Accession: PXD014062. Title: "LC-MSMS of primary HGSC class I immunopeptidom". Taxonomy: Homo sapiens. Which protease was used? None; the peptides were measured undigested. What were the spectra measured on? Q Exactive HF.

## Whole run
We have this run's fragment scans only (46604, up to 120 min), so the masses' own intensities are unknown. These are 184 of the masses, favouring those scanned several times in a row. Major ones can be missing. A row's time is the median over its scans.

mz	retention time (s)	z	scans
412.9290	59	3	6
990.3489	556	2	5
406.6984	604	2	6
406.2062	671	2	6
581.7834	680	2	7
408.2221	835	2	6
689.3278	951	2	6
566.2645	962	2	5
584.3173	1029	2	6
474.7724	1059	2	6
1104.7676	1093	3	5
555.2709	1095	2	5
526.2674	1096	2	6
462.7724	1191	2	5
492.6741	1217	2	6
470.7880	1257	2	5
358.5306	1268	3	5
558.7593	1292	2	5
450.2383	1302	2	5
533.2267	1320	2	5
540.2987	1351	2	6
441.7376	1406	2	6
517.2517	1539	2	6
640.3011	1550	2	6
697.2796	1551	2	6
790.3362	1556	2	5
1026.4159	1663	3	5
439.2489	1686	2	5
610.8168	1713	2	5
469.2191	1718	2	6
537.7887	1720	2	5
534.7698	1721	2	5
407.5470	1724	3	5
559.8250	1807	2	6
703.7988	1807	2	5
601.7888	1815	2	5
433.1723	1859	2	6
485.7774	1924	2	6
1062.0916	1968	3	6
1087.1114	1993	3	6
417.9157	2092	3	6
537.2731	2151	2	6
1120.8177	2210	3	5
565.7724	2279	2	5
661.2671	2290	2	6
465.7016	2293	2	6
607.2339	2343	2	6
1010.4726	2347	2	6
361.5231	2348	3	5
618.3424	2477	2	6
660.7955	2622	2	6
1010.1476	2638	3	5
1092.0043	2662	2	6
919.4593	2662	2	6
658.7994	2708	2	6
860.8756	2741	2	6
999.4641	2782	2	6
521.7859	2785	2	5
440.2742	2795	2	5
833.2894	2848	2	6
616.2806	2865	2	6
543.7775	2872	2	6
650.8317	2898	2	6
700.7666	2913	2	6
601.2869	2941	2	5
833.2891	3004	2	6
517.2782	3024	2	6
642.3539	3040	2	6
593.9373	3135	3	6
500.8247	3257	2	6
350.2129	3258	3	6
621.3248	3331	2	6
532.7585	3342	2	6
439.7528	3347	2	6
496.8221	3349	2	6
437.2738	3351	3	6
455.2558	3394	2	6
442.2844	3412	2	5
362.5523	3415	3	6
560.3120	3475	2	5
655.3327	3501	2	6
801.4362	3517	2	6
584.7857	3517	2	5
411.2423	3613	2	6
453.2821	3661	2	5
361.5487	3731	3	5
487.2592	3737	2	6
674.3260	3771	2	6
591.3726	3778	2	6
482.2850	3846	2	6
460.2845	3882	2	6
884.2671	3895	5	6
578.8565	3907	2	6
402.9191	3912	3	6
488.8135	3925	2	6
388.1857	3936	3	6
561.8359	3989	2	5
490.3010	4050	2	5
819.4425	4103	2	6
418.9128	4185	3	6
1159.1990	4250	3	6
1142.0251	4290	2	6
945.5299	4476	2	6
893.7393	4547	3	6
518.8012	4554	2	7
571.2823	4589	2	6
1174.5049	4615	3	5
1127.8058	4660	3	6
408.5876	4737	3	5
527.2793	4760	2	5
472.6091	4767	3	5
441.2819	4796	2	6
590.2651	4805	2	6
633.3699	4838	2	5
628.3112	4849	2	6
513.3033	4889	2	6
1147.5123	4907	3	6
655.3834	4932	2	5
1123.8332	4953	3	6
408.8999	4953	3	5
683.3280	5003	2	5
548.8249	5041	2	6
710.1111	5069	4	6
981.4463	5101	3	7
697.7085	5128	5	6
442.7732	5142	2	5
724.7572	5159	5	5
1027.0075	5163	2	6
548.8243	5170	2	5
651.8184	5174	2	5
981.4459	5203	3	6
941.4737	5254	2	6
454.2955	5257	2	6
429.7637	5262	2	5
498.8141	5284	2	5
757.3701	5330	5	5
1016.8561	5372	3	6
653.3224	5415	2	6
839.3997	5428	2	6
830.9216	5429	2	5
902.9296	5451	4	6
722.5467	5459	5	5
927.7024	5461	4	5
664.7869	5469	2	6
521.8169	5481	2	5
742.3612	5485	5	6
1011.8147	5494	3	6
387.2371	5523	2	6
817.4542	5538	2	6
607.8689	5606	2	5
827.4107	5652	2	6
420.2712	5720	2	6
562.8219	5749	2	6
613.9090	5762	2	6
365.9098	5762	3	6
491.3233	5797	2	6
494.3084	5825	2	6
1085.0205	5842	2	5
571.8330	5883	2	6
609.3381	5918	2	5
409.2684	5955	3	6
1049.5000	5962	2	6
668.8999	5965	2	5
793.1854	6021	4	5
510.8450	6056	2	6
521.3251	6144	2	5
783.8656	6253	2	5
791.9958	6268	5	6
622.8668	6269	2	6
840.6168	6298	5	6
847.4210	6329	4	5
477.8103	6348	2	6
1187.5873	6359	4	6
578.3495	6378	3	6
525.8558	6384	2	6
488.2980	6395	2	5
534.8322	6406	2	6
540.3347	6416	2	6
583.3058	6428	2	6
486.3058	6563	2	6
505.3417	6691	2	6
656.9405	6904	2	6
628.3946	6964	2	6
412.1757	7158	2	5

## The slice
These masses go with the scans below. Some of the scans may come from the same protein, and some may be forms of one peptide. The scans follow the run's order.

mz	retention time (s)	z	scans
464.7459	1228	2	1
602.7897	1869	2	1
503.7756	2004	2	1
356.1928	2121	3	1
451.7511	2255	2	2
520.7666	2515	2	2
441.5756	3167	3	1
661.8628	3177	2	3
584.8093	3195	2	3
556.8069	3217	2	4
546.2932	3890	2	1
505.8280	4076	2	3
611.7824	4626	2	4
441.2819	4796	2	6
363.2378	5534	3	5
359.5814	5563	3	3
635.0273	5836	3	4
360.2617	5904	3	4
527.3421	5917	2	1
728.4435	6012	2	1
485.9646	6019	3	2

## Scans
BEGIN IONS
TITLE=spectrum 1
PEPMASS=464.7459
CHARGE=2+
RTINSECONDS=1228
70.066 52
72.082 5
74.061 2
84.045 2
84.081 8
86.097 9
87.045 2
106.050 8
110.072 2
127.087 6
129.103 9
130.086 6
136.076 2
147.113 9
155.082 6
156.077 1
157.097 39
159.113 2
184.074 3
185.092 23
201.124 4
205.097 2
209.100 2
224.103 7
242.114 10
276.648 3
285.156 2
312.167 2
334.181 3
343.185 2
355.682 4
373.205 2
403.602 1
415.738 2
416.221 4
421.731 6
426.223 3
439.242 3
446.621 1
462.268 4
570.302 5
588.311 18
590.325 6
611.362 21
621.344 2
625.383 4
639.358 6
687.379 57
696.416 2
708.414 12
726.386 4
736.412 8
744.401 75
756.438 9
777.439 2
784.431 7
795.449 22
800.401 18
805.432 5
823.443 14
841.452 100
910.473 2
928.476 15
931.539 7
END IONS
Putative peptide: SPGPQRSLS
Confidence: 0.99
Marked peaks: 70.066 immonium P; 84.045 immonium Q-NH3; 86.097 immonium L/I; 106.050 y(1); 127.087 internal-PG-CO; 155.082 internal-PG; 157.097 a(2); 185.092 b(2); 201.124 y(2)-H2O; 224.103 b(3)-H2O; 242.114 b(3); 312.167 b(6)^2; 355.682 b(7)^2; 439.242 internal-GPQR; 462.268 y(4); 590.325 y(5); 687.379 y(6); 726.386 y(7)-H2O; 744.401 y(7); 795.449 a(8); 805.432 b(8)-H2O; 823.443 b(8); 841.452 y(8)

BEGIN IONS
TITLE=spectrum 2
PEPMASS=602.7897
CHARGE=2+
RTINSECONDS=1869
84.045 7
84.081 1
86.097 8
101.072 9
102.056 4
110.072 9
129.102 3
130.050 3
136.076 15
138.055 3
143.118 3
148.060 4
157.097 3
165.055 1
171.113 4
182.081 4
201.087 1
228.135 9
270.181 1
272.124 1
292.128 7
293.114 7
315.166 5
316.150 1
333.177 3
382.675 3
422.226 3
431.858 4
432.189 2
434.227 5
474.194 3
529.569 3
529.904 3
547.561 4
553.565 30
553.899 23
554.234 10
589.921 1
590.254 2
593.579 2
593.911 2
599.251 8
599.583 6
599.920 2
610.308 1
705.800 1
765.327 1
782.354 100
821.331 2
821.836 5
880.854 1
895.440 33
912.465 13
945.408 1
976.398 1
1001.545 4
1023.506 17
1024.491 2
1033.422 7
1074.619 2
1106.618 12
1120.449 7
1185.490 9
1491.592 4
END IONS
Putative peptide: RQHSTGDLQY
Confidence: 0.99
Marked peaks: 84.045 immonium Q-NH3; 86.097 immonium L/I; 101.072 immonium Q; 110.072 immonium H; 136.076 immonium Y; 182.081 y(1); 292.128 y(2)-H2O; 293.114 y(2)-NH3; 382.675 b(7)-H2O^2; 422.226 b(3); 610.308 b(5); 765.327 b(7)-NH3; 782.354 b(7); 895.440 b(8); 1023.506 b(9)

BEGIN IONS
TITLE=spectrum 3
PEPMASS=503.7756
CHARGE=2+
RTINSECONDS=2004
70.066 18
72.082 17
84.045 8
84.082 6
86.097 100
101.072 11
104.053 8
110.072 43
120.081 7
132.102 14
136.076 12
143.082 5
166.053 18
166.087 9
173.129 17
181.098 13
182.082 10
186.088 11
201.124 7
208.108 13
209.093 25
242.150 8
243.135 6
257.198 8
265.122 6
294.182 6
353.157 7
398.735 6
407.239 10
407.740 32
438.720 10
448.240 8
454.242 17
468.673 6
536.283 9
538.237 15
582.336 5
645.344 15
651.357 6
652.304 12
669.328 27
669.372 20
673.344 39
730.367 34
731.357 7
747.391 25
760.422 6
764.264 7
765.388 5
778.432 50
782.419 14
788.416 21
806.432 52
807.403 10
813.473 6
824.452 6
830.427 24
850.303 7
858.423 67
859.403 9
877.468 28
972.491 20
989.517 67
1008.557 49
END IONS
Putative peptide: APQQKHGQL
Confidence: 0.60
Marked peaks: 70.066 immonium P; 84.045 immonium Q-NH3; 84.082 immonium K-NH3; 86.097 immonium L/I; 101.072 immonium Q; 110.072 immonium H; 132.102 y(1); 242.150 y(2)-H2O; 243.135 y(2)-NH3; 454.242 y(4); 536.283 b(5)-NH3; 582.336 y(5); 673.344 b(6)-NH3; 730.367 b(7)-NH3; 747.391 b(7); 858.423 b(8)-NH3

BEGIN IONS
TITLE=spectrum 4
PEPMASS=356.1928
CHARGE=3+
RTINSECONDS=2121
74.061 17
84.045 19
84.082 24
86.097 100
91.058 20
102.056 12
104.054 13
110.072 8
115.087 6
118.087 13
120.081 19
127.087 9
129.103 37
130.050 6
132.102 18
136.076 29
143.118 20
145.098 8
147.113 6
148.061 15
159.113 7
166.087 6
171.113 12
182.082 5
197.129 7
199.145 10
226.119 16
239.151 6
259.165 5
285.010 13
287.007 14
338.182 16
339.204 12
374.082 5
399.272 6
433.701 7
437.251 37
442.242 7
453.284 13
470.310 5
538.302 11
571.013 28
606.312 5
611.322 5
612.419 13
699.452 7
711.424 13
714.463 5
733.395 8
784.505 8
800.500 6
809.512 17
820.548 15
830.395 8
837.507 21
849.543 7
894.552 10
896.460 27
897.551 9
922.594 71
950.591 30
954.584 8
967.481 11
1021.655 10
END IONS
Putative peptide: GLRDSTVRY
Confidence: 0.99
Marked peaks: 74.061 immonium T; 86.097 immonium L/I; 136.076 immonium Y; 143.118 a(2); 171.113 b(2); 182.082 y(1); 338.182 y(2); 437.251 y(3); 442.242 b(4); 538.302 y(4); 896.460 y(7)

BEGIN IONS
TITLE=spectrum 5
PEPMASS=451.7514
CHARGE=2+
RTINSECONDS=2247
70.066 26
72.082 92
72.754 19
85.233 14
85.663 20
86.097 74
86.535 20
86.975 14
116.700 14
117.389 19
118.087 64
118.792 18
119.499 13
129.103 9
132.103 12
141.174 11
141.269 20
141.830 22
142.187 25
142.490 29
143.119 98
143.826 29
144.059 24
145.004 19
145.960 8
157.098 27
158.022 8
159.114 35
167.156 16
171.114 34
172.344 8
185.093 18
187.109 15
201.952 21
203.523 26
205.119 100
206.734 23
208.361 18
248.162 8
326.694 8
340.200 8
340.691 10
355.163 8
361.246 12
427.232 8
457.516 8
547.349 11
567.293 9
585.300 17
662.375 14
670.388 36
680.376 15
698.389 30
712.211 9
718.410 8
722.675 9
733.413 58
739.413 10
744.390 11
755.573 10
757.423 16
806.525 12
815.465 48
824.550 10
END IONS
Putative peptide: SPNKGTLSV
Confidence: 0.99
Marked peaks: 70.066 immonium P; 72.082 immonium V; 86.097 immonium L/I; 118.087 y(1); 157.098 a(2); 185.093 b(2); 187.109 y(2)-H2O; 205.119 y(2); 340.200 internal-PNK; 340.691 b(7)-H2O^2; 427.232 b(4); 567.293 b(6)-H2O; 585.300 b(6); 670.388 a(7); 680.376 b(7)-H2O; 698.389 b(7); 718.410 y(7); 815.465 y(8)

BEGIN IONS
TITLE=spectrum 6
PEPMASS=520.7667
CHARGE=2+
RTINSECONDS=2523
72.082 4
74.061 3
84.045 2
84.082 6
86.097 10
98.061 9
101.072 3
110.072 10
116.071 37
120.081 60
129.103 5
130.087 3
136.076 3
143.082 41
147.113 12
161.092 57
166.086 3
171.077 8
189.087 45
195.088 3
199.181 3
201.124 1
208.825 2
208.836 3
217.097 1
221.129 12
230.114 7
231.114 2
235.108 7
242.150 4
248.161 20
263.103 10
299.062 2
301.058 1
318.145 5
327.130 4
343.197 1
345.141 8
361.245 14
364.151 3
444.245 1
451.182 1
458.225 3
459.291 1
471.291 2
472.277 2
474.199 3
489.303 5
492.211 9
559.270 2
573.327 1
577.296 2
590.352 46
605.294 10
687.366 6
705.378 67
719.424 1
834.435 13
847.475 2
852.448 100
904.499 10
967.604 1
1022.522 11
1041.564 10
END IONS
Putative peptide: STFDTQITK
Confidence: 0.99
Marked peaks: 74.061 immonium T; 84.045 immonium Q-NH3; 84.082 immonium K-NH3; 86.097 immonium L/I; 101.072 immonium Q; 120.081 immonium F; 129.103 y(1)-H2O; 130.087 y(1)-NH3; 147.113 y(1); 161.092 a(2); 171.077 b(2)-H2O; 189.087 b(2); 230.114 internal-TQ; 235.108 internal-FD-CO; 242.150 internal-QI; 248.161 y(2); 263.103 internal-FD; 318.145 b(3)-H2O; 327.130 internal-DTQ-H2O; 343.197 internal-TQI; 345.141 internal-DTQ; 361.245 y(3); 364.151 internal-TFD; 444.245 internal-TQIT; 451.182 b(4); 458.225 internal-DTQI; 471.291 y(4)-H2O; 472.277 y(4)-NH3; 489.303 y(4); 492.211 internal-FDTQ; 573.327 y(5)-NH3; 590.352 y(5); 687.366 y(6)-H2O; 705.378 y(6); 834.435 y(7)-H2O; 852.448 y(7)

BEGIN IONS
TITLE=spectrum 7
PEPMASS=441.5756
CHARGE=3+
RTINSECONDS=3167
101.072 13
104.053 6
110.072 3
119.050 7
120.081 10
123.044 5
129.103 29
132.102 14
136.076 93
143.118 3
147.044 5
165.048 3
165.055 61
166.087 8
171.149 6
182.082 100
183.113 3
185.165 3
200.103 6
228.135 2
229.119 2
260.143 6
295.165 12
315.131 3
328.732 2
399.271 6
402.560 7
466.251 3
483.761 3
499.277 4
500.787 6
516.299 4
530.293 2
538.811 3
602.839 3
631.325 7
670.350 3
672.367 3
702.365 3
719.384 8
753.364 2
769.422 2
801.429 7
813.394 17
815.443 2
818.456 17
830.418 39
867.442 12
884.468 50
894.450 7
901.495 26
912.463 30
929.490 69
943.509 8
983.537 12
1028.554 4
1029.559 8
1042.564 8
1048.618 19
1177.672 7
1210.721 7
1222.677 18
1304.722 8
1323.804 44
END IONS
Putative peptide: KMKQDAQVVLY
Confidence: 0.99
Marked peaks: 101.072 immonium Q; 104.053 immonium M; 136.076 immonium Y; 182.082 y(1); 200.103 internal-AQ; 228.135 internal-QV; 260.143 b(2); 295.165 y(2); 315.131 internal-QDA; 499.277 b(4)-NH3; 516.299 b(4); 631.325 b(5); 702.365 b(6); 813.394 b(7)-NH3; 830.418 b(7); 901.495 a(8); 912.463 b(8)-NH3; 929.490 b(8); 1028.554 b(9)

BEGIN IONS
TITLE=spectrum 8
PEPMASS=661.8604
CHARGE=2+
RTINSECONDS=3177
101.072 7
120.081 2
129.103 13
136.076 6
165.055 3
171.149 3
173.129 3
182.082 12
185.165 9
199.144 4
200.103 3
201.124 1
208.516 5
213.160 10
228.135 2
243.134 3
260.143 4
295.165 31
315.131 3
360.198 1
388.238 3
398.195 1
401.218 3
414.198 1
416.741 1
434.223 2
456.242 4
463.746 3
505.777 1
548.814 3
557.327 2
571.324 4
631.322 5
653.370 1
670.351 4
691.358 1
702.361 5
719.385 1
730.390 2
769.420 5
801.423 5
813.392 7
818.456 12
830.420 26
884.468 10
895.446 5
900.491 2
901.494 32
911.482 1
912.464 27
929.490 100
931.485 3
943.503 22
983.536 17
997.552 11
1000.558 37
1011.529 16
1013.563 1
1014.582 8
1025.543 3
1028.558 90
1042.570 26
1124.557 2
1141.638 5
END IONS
The same neutral mass as scan 7, in a different charge state and at about the same time. The peaks in common include that scan's b(2), b(5), b(6), b(7), b(8), b(9), y(1) and y(2).
Putative peptide: KMKQDAQVVLY
Confidence: 0.99
Marked peaks: 101.072 immonium Q; 136.076 immonium Y; 171.149 internal-VV-CO; 182.082 y(1); 185.165 internal-VL-CO; 199.144 internal-VV; 200.103 internal-AQ; 213.160 internal-VL; 228.135 internal-QV; 260.143 b(2); 295.165 y(2); 315.131 internal-QDA; 388.238 b(3); 414.198 internal-DAQV; 456.242 b(8)-H2O^2; 505.777 b(9)-H2O^2; 571.324 b(10)^2; 631.322 b(5); 702.361 b(6); 813.392 b(7)-NH3; 830.420 b(7); 901.494 a(8); 911.482 b(8)-H2O; 912.464 b(8)-NH3; 929.490 b(8); 1000.558 a(9); 1011.529 b(9)-NH3; 1028.558 b(9); 1141.638 b(10)

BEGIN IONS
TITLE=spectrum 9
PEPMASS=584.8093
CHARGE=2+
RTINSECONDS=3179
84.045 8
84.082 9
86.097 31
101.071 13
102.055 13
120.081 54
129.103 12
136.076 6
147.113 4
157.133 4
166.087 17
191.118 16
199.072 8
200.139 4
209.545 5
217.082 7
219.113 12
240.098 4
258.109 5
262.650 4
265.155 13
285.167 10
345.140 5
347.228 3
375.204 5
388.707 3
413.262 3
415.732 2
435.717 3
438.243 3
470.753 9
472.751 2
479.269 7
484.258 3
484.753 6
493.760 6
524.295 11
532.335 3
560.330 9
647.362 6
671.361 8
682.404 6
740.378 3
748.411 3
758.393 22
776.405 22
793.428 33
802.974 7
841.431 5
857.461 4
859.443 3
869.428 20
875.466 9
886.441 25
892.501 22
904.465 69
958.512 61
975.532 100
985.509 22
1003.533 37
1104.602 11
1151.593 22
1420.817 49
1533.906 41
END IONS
Putative peptide: RQKFSEQVF
Confidence: 0.99
Marked peaks: 84.045 immonium E-H2O; 84.082 immonium K-NH3; 101.071 immonium Q; 102.055 immonium E; 120.081 immonium F; 166.087 y(1); 265.155 y(2); 285.167 b(2); 345.140 internal-SEQ; 375.204 y(3)-H2O; 388.707 b(6)^2; 413.262 b(3); 493.760 b(8)-NH3^2; 532.335 a(4); 560.330 b(4); 647.362 b(5); 748.411 a(6); 758.393 b(6)-H2O; 776.405 b(6); 904.465 b(7); 975.532 a(8); 1003.533 b(8)

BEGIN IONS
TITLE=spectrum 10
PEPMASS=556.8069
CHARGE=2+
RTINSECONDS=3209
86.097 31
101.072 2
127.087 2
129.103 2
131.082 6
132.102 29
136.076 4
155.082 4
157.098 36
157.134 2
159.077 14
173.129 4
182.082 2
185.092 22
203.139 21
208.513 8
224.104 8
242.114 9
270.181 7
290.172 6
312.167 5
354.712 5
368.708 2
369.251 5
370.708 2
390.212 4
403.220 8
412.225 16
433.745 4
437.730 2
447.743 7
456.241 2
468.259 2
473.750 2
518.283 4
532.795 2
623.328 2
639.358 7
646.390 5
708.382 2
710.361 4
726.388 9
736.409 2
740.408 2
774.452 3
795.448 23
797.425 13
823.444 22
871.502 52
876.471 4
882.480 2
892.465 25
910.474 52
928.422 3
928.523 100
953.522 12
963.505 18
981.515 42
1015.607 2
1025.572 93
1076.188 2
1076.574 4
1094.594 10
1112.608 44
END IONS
Against scan 1, this peptide measures about 184.12 Da heavier. Shared peaks include that scan's b(2), b(3), b(6)^2 and b(8). Moved by the same mass: scan 1's y(1) to 290.172 (y(3) here), y(4) to 646.390 (y(6) here), y(5) to 774.452 (y(7) here), y(6) to 871.502 (y(8) here), y(7) to 928.523 (y(9) here).
Putative peptide: SPGPQRSLSAL
Confidence: 0.99
Marked peaks: 86.097 immonium L/I; 101.072 immonium Q; 127.087 internal-PG-CO; 131.082 internal-SA-CO; 132.102 y(1); 155.082 internal-PG; 157.098 a(2); 159.077 internal-SA; 185.092 b(2); 203.139 y(2); 224.104 b(3)-H2O; 242.114 b(3); 290.172 y(3); 312.167 b(6)^2; 403.220 b(8)-H2O^2; 412.225 b(8)^2; 623.328 b(6); 646.390 y(6); 710.361 b(7); 774.452 y(7); 795.448 a(8); 823.444 b(8); 871.502 y(8); 882.480 a(9); 892.465 b(9)-H2O; 910.474 b(9); 928.523 y(9); 953.522 a(10); 963.505 b(10)-H2O; 981.515 b(10); 1025.572 y(10); 1112.608 p

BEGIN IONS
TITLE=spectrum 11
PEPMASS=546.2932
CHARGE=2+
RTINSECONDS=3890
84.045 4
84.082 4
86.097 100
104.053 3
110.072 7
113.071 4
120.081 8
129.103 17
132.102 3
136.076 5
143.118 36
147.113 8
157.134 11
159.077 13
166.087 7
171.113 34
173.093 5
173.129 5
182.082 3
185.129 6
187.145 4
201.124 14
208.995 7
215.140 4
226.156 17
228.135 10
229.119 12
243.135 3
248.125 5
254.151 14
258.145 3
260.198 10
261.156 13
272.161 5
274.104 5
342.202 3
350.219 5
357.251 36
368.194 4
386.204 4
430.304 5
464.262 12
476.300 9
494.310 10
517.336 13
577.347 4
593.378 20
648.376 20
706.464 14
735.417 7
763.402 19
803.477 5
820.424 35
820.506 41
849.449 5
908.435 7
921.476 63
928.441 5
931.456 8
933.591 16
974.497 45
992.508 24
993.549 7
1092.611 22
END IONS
Putative peptide: VATGDMSGLLK
Confidence: 0.99
Marked peaks: 84.082 immonium K-NH3; 86.097 immonium L/I; 104.053 immonium M; 129.103 y(1)-H2O; 143.118 a(2); 147.113 y(1); 171.113 b(2); 173.093 internal-AT; 254.151 b(3)-H2O; 258.145 internal-SGL; 260.198 y(2); 272.161 b(3); 274.104 internal-TGD; 430.304 y(4); 517.336 y(5); 648.376 y(6); 763.402 y(7); 820.424 y(8); 921.476 y(9); 974.497 y(10)-H2O; 992.508 y(10)
Probably co-isolated: GTINIVHPKL/2 at m/z 546.33, with 132.102 y(1); 159.077 b(2); 357.251 y(3); 386.204 b(4); 494.310 y(4); 593.378 y(5); 706.464 y(6); 735.417 b(7); 820.506 y(7); 933.591 y(8)

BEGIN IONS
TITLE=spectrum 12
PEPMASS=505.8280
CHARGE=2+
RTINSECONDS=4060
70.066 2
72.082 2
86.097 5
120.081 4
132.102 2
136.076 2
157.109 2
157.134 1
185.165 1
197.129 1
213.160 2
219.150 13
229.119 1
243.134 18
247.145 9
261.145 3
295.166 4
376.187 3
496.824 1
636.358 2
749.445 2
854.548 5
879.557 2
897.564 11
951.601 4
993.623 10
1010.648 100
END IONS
Putative peptide: RPGSRVLLL
Confidence: 0.90
Marked peaks: 70.066 immonium P; 72.082 immonium V; 86.097 immonium L/I; 132.102 y(1); 496.824 p-H2O^2; 636.358 b(6)-NH3; 749.445 b(7)-NH3; 854.548 y(8); 879.557 b(8); 1010.648 p

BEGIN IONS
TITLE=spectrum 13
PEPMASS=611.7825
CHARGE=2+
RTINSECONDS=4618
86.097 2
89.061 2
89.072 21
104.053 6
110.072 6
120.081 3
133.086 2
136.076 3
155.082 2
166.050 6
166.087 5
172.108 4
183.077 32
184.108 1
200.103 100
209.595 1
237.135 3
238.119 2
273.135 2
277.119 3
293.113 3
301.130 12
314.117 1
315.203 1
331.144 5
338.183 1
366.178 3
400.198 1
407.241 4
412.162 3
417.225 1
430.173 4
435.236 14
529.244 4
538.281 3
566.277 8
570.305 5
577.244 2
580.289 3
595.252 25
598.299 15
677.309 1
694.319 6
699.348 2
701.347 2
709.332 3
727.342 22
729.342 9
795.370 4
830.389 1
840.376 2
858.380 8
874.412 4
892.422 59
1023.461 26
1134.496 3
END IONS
Putative peptide: AQMPTVHYEF
Confidence: 0.99
Marked peaks: 104.053 immonium M; 110.072 immonium H; 120.081 immonium F; 136.076 immonium Y; 166.087 y(1); 172.108 a(2); 183.077 b(2)-NH3; 200.103 b(2); 237.135 internal-VH; 273.135 internal-HY-CO; 277.119 y(2)-H2O; 293.113 internal-YE; 301.130 internal-HY; 314.117 b(3)-NH3; 331.144 b(3); 338.183 internal-TVH; 400.198 internal-VHY; 412.162 internal-HYE-H2O; 430.173 internal-HYE; 435.236 internal-PTVH; 529.244 b(5); 577.244 y(4)-H2O; 595.252 y(4); 598.299 internal-PTVHY; 694.319 y(5); 727.342 internal-PTVHYE; 795.370 y(6); 874.412 y(7)-H2O; 892.422 y(7); 1023.461 y(8); 1134.496 y(9)-NH3

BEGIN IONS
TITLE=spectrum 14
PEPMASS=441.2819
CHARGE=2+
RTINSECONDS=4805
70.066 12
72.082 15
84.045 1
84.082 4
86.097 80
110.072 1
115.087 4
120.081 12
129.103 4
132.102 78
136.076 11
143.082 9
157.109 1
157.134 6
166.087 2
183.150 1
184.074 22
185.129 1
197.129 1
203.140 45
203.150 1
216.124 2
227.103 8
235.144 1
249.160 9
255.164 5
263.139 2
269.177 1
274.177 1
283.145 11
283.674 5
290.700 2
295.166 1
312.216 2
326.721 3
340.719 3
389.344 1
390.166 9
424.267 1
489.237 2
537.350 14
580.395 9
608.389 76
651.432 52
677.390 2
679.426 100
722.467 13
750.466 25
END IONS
Putative peptide: RLGPLAAAL
Confidence: 0.95
Marked peaks: 70.066 immonium P; 86.097 immonium L/I; 115.087 internal-AA-CO; 132.102 y(1); 143.082 internal-AA; 185.129 y(2)-H2O; 203.140 y(2); 269.177 b(5)^2; 274.177 y(3); 424.267 b(4); 537.350 b(5); 580.395 a(6); 608.389 b(6); 651.432 a(7); 679.426 b(7); 722.467 a(8); 750.466 b(8)

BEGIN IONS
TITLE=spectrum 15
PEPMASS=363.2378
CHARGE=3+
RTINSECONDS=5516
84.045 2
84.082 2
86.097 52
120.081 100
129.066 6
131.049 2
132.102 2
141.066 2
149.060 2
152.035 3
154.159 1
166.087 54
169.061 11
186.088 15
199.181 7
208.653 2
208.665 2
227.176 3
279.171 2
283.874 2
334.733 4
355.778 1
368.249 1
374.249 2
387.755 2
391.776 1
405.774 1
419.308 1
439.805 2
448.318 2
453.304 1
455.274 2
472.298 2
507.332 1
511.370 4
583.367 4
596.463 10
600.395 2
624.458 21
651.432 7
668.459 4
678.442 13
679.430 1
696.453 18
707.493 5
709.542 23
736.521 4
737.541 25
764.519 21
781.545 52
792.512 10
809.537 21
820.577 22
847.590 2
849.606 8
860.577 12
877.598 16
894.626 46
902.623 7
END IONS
Putative peptide: GQIRKLLLF
Confidence: 0.99
Marked peaks: 84.045 immonium Q-NH3; 84.082 immonium K-NH3; 86.097 immonium L/I; 120.081 immonium F; 166.087 y(1); 169.061 b(2)-NH3; 186.088 b(2); 199.181 internal-LL-CO; 227.176 internal-LL; 279.171 y(2); 453.304 b(8)-NH3^2; 455.274 b(4); 507.332 y(8)-NH3^2; 511.370 internal-IRKL; 583.367 b(5); 668.459 a(6); 678.442 b(6)-H2O; 679.430 b(6)-NH3; 696.453 b(6); 781.545 a(7); 792.512 b(7)-NH3; 809.537 b(7); 902.623 y(7)

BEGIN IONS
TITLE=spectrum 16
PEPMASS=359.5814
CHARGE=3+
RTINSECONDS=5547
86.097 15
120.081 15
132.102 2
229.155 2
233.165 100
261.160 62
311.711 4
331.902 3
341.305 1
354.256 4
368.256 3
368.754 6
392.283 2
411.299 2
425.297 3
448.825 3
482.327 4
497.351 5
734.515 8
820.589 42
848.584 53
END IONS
Putative peptide: LPRVRLLPL
Confidence: 0.95
Marked peaks: 86.097 immonium L/I; 132.102 y(1); 229.155 y(2); 311.711 b(5)^2; 368.256 b(6)^2; 482.327 y(8)^2; 820.589 a(7); 848.584 b(7)

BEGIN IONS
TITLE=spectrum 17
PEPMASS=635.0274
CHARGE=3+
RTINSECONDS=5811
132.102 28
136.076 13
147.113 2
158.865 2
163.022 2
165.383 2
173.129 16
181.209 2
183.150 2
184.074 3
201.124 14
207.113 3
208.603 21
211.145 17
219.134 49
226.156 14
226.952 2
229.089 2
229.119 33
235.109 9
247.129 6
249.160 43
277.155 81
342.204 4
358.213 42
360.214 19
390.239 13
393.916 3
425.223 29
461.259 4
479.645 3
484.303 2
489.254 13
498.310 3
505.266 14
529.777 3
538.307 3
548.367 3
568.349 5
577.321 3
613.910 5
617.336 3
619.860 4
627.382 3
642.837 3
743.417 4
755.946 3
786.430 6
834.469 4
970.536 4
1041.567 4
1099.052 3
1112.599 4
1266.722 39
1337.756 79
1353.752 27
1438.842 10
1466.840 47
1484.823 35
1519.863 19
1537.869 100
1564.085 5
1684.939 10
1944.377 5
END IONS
Putative peptide: LSPKAATLAERSAGLAFSL
Confidence: 0.99
Marked peaks: 132.102 y(1); 173.129 a(2); 201.124 b(2); 219.134 y(2); 249.160 b(5)^2; 461.259 y(9)^2; 568.349 b(6); 834.469 b(17)-NH3^2; 1353.752 b(14); 1438.842 a(15); 1466.840 b(15); 1519.863 b(16)-H2O; 1537.869 b(16); 1684.939 b(17)

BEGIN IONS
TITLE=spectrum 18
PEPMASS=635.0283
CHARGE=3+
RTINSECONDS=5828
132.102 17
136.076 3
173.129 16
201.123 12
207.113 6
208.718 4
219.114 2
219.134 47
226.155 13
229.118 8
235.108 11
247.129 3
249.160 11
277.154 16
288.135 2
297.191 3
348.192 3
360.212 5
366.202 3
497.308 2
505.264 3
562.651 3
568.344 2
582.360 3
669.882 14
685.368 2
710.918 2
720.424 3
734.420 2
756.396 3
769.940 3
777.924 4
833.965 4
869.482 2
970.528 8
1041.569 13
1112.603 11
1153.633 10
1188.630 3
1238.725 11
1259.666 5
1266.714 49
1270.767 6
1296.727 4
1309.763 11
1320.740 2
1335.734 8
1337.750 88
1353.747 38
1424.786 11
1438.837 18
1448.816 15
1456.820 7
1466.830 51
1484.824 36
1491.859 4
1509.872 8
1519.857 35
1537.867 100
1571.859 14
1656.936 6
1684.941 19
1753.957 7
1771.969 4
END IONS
The same precursor as scan 17 and at about the same time. The peaks in common include that scan's b(5)^2, b(6), b(14), b(15), b(16), b(17), y(1) and y(2).
Putative peptide: LSPKAATLAERSAGLAFSL
Confidence: 0.99
Marked peaks: 132.102 y(1); 173.129 a(2); 201.123 b(2); 207.113 internal-FS-CO; 219.114 internal-AF; 219.134 y(2); 226.155 internal-PK; 235.108 internal-FS; 249.160 b(5)^2; 297.191 internal-PKA; 348.192 y(3)-H2O; 366.202 y(3); 497.308 b(5); 568.344 b(6); 582.360 internal-PKAATL; 833.965 b(17)-H2O^2; 1296.727 b(13); 1335.734 y(13); 1353.747 b(14); 1438.837 a(15); 1448.816 b(15)-H2O; 1466.830 b(15); 1509.872 a(16); 1519.857 b(16)-H2O; 1537.867 b(16); 1656.936 a(17); 1684.941 b(17); 1753.957 b(18)-H2O; 1771.969 b(18)

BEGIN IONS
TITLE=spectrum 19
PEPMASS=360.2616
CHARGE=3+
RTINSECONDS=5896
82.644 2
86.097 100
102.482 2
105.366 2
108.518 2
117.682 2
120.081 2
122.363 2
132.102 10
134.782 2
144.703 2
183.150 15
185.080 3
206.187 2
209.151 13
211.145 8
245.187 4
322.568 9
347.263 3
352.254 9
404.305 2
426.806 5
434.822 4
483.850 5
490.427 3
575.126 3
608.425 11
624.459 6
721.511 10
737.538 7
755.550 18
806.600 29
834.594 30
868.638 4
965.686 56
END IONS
Putative peptide: LPLLRKILL
Confidence: 0.99
Marked peaks: 86.097 immonium L/I; 132.102 y(1); 183.150 a(2); 211.145 b(2); 245.187 y(2); 322.568 y(8)^3; 352.254 b(6)-H2O^2; 434.822 y(7)^2; 608.425 internal-PLLRK; 721.511 b(6); 755.550 y(6); 806.600 a(7); 834.594 b(7); 868.638 y(7); 965.686 y(8)

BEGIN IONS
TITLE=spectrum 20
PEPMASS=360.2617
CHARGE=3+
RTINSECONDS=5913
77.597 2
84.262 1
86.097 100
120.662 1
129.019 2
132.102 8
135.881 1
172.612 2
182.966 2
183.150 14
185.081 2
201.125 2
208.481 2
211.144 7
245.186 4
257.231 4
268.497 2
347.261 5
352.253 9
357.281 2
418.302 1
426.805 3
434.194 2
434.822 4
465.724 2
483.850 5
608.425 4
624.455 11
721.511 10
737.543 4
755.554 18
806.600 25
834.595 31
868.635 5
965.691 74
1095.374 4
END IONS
The same precursor as scan 19 and at about the same time. The peaks in common include that scan's b(6), b(7), y(1), y(2), y(6), y(7), y(7)^2 and y(8).
Putative peptide: LPLLRKILL
Confidence: 0.99
Marked peaks: 86.097 immonium L/I; 132.102 y(1); 183.150 a(2); 211.144 b(2); 245.186 y(2); 352.253 b(6)-H2O^2; 434.822 y(7)^2; 608.425 internal-PLLRK; 721.511 b(6); 755.554 y(6); 806.600 a(7); 834.595 b(7); 868.635 y(7); 965.691 y(8)

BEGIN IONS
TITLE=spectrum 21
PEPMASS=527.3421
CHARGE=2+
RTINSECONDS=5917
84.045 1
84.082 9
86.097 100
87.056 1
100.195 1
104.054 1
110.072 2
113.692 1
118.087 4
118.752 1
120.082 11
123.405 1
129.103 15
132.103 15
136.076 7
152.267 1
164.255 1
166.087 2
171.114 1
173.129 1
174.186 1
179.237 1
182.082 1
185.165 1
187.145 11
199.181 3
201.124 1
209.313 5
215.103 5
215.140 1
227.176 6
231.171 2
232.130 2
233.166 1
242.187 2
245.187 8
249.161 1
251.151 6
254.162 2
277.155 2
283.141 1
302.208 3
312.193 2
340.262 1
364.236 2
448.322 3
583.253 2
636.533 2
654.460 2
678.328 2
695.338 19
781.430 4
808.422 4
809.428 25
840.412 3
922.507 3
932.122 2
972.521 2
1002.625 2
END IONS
Putative peptide: unidentified

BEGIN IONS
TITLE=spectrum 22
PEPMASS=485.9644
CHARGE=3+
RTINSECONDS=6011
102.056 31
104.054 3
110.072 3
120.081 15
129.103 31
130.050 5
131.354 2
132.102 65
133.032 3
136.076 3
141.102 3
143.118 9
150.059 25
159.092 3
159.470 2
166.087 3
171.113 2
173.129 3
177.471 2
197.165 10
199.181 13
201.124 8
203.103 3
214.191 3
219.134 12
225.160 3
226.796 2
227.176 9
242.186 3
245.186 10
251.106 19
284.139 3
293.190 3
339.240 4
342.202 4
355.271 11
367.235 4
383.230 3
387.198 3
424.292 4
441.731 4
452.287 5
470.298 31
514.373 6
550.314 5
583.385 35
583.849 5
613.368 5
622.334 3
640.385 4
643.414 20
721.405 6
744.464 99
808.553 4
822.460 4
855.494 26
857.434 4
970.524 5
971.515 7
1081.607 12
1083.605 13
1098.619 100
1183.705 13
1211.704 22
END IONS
Putative peptide: KLLDLETERILL
Confidence: 0.99
Marked peaks: 102.056 immonium E; 132.102 y(1); 214.191 a(2); 225.160 b(2)-NH3; 227.176 y(2)-H2O; 242.186 b(2); 245.186 y(2); 342.202 internal-LLD; 355.271 b(3); 387.198 internal-TER; 452.287 b(4)-H2O; 470.298 b(4); 514.373 y(4); 583.385 b(5); 643.414 y(5); 744.464 y(6); 855.494 y(7)-H2O; 1083.605 y(9)-H2O; 1098.619 b(9); 1183.705 a(10); 1211.704 b(10)

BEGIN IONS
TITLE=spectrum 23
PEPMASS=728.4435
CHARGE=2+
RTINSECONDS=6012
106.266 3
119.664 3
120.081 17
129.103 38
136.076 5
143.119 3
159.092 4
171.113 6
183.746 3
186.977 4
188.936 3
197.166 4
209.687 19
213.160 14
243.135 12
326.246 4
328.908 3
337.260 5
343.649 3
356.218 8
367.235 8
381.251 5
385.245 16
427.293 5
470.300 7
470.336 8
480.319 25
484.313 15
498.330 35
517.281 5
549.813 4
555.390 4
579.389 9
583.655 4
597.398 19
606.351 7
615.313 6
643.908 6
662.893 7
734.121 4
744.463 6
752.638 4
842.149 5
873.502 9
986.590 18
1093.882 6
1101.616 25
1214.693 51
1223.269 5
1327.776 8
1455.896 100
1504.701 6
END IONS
Putative peptide: KLLDLETERILL
Confidence: 0.99
Marked peaks: 337.260 b(3)-H2O; 470.300 b(4); 549.813 b(9)^2; 606.351 b(10)^2; 662.893 b(11)^2; 744.463 y(6); 873.502 y(7); 986.590 y(8); 1101.616 y(9); 1214.693 y(10); 1327.776 y(11)

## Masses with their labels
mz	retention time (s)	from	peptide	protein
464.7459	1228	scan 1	SPGPQRSLS	NPTXR
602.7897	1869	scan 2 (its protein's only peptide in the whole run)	RQHSTGDLQY	SPIC (rests on one peptide)
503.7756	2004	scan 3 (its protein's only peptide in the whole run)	APQQKHGQL (uncertain)	MLIP, if the peptide is right (rests on one peptide)
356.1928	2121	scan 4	GLRDSTVRY	KCNJ10
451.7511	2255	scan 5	SPNKGTLSV	BCAM
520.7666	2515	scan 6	STFDTQITK	PRKDC
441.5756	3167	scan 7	KMKQDAQVVLY	PRKDC
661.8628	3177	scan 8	KMKQDAQVVLY	PRKDC
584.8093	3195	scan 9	RQKFSEQVF	FLOT1
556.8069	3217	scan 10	SPGPQRSLSAL	NPTXR
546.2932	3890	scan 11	VATGDMSGLLK	AAMP
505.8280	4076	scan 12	RPGSRVLLL	CXCL16
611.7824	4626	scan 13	AQMPTVHYEF	ACTL6A
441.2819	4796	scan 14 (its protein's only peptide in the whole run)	RLGPLAAAL	WFDC2 (rests on one peptide)
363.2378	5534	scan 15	GQIRKLLLF	HTATSF1
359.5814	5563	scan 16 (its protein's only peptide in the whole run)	LPRVRLLPL	QPCTL (rests on one peptide)
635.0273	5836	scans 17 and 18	LSPKAATLAERSAGLAFSL	SERPINH1
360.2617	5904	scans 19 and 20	LPLLRKILL	PPIP5K1
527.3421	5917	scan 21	unknown	-
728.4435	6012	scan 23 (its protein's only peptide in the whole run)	KLLDLETERILL	GOLGA4 (rests on one peptide)
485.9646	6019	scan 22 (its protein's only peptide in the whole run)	KLLDLETERILL	GOLGA4 (rests on one peptide)

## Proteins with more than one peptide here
- Scans 1 and 10: 2 peptides of Neuronal pentraxin receptor (NPTXR, O95502). These scans cover residues 52-62 of its 500 residues.
- Scans 6, 7 and 8: 2 peptides of DNA-dependent protein kinase catalytic subunit (PRKDC, P78527). These scans cover residues 1861-1869 and 2762-2772 of its 4128 residues.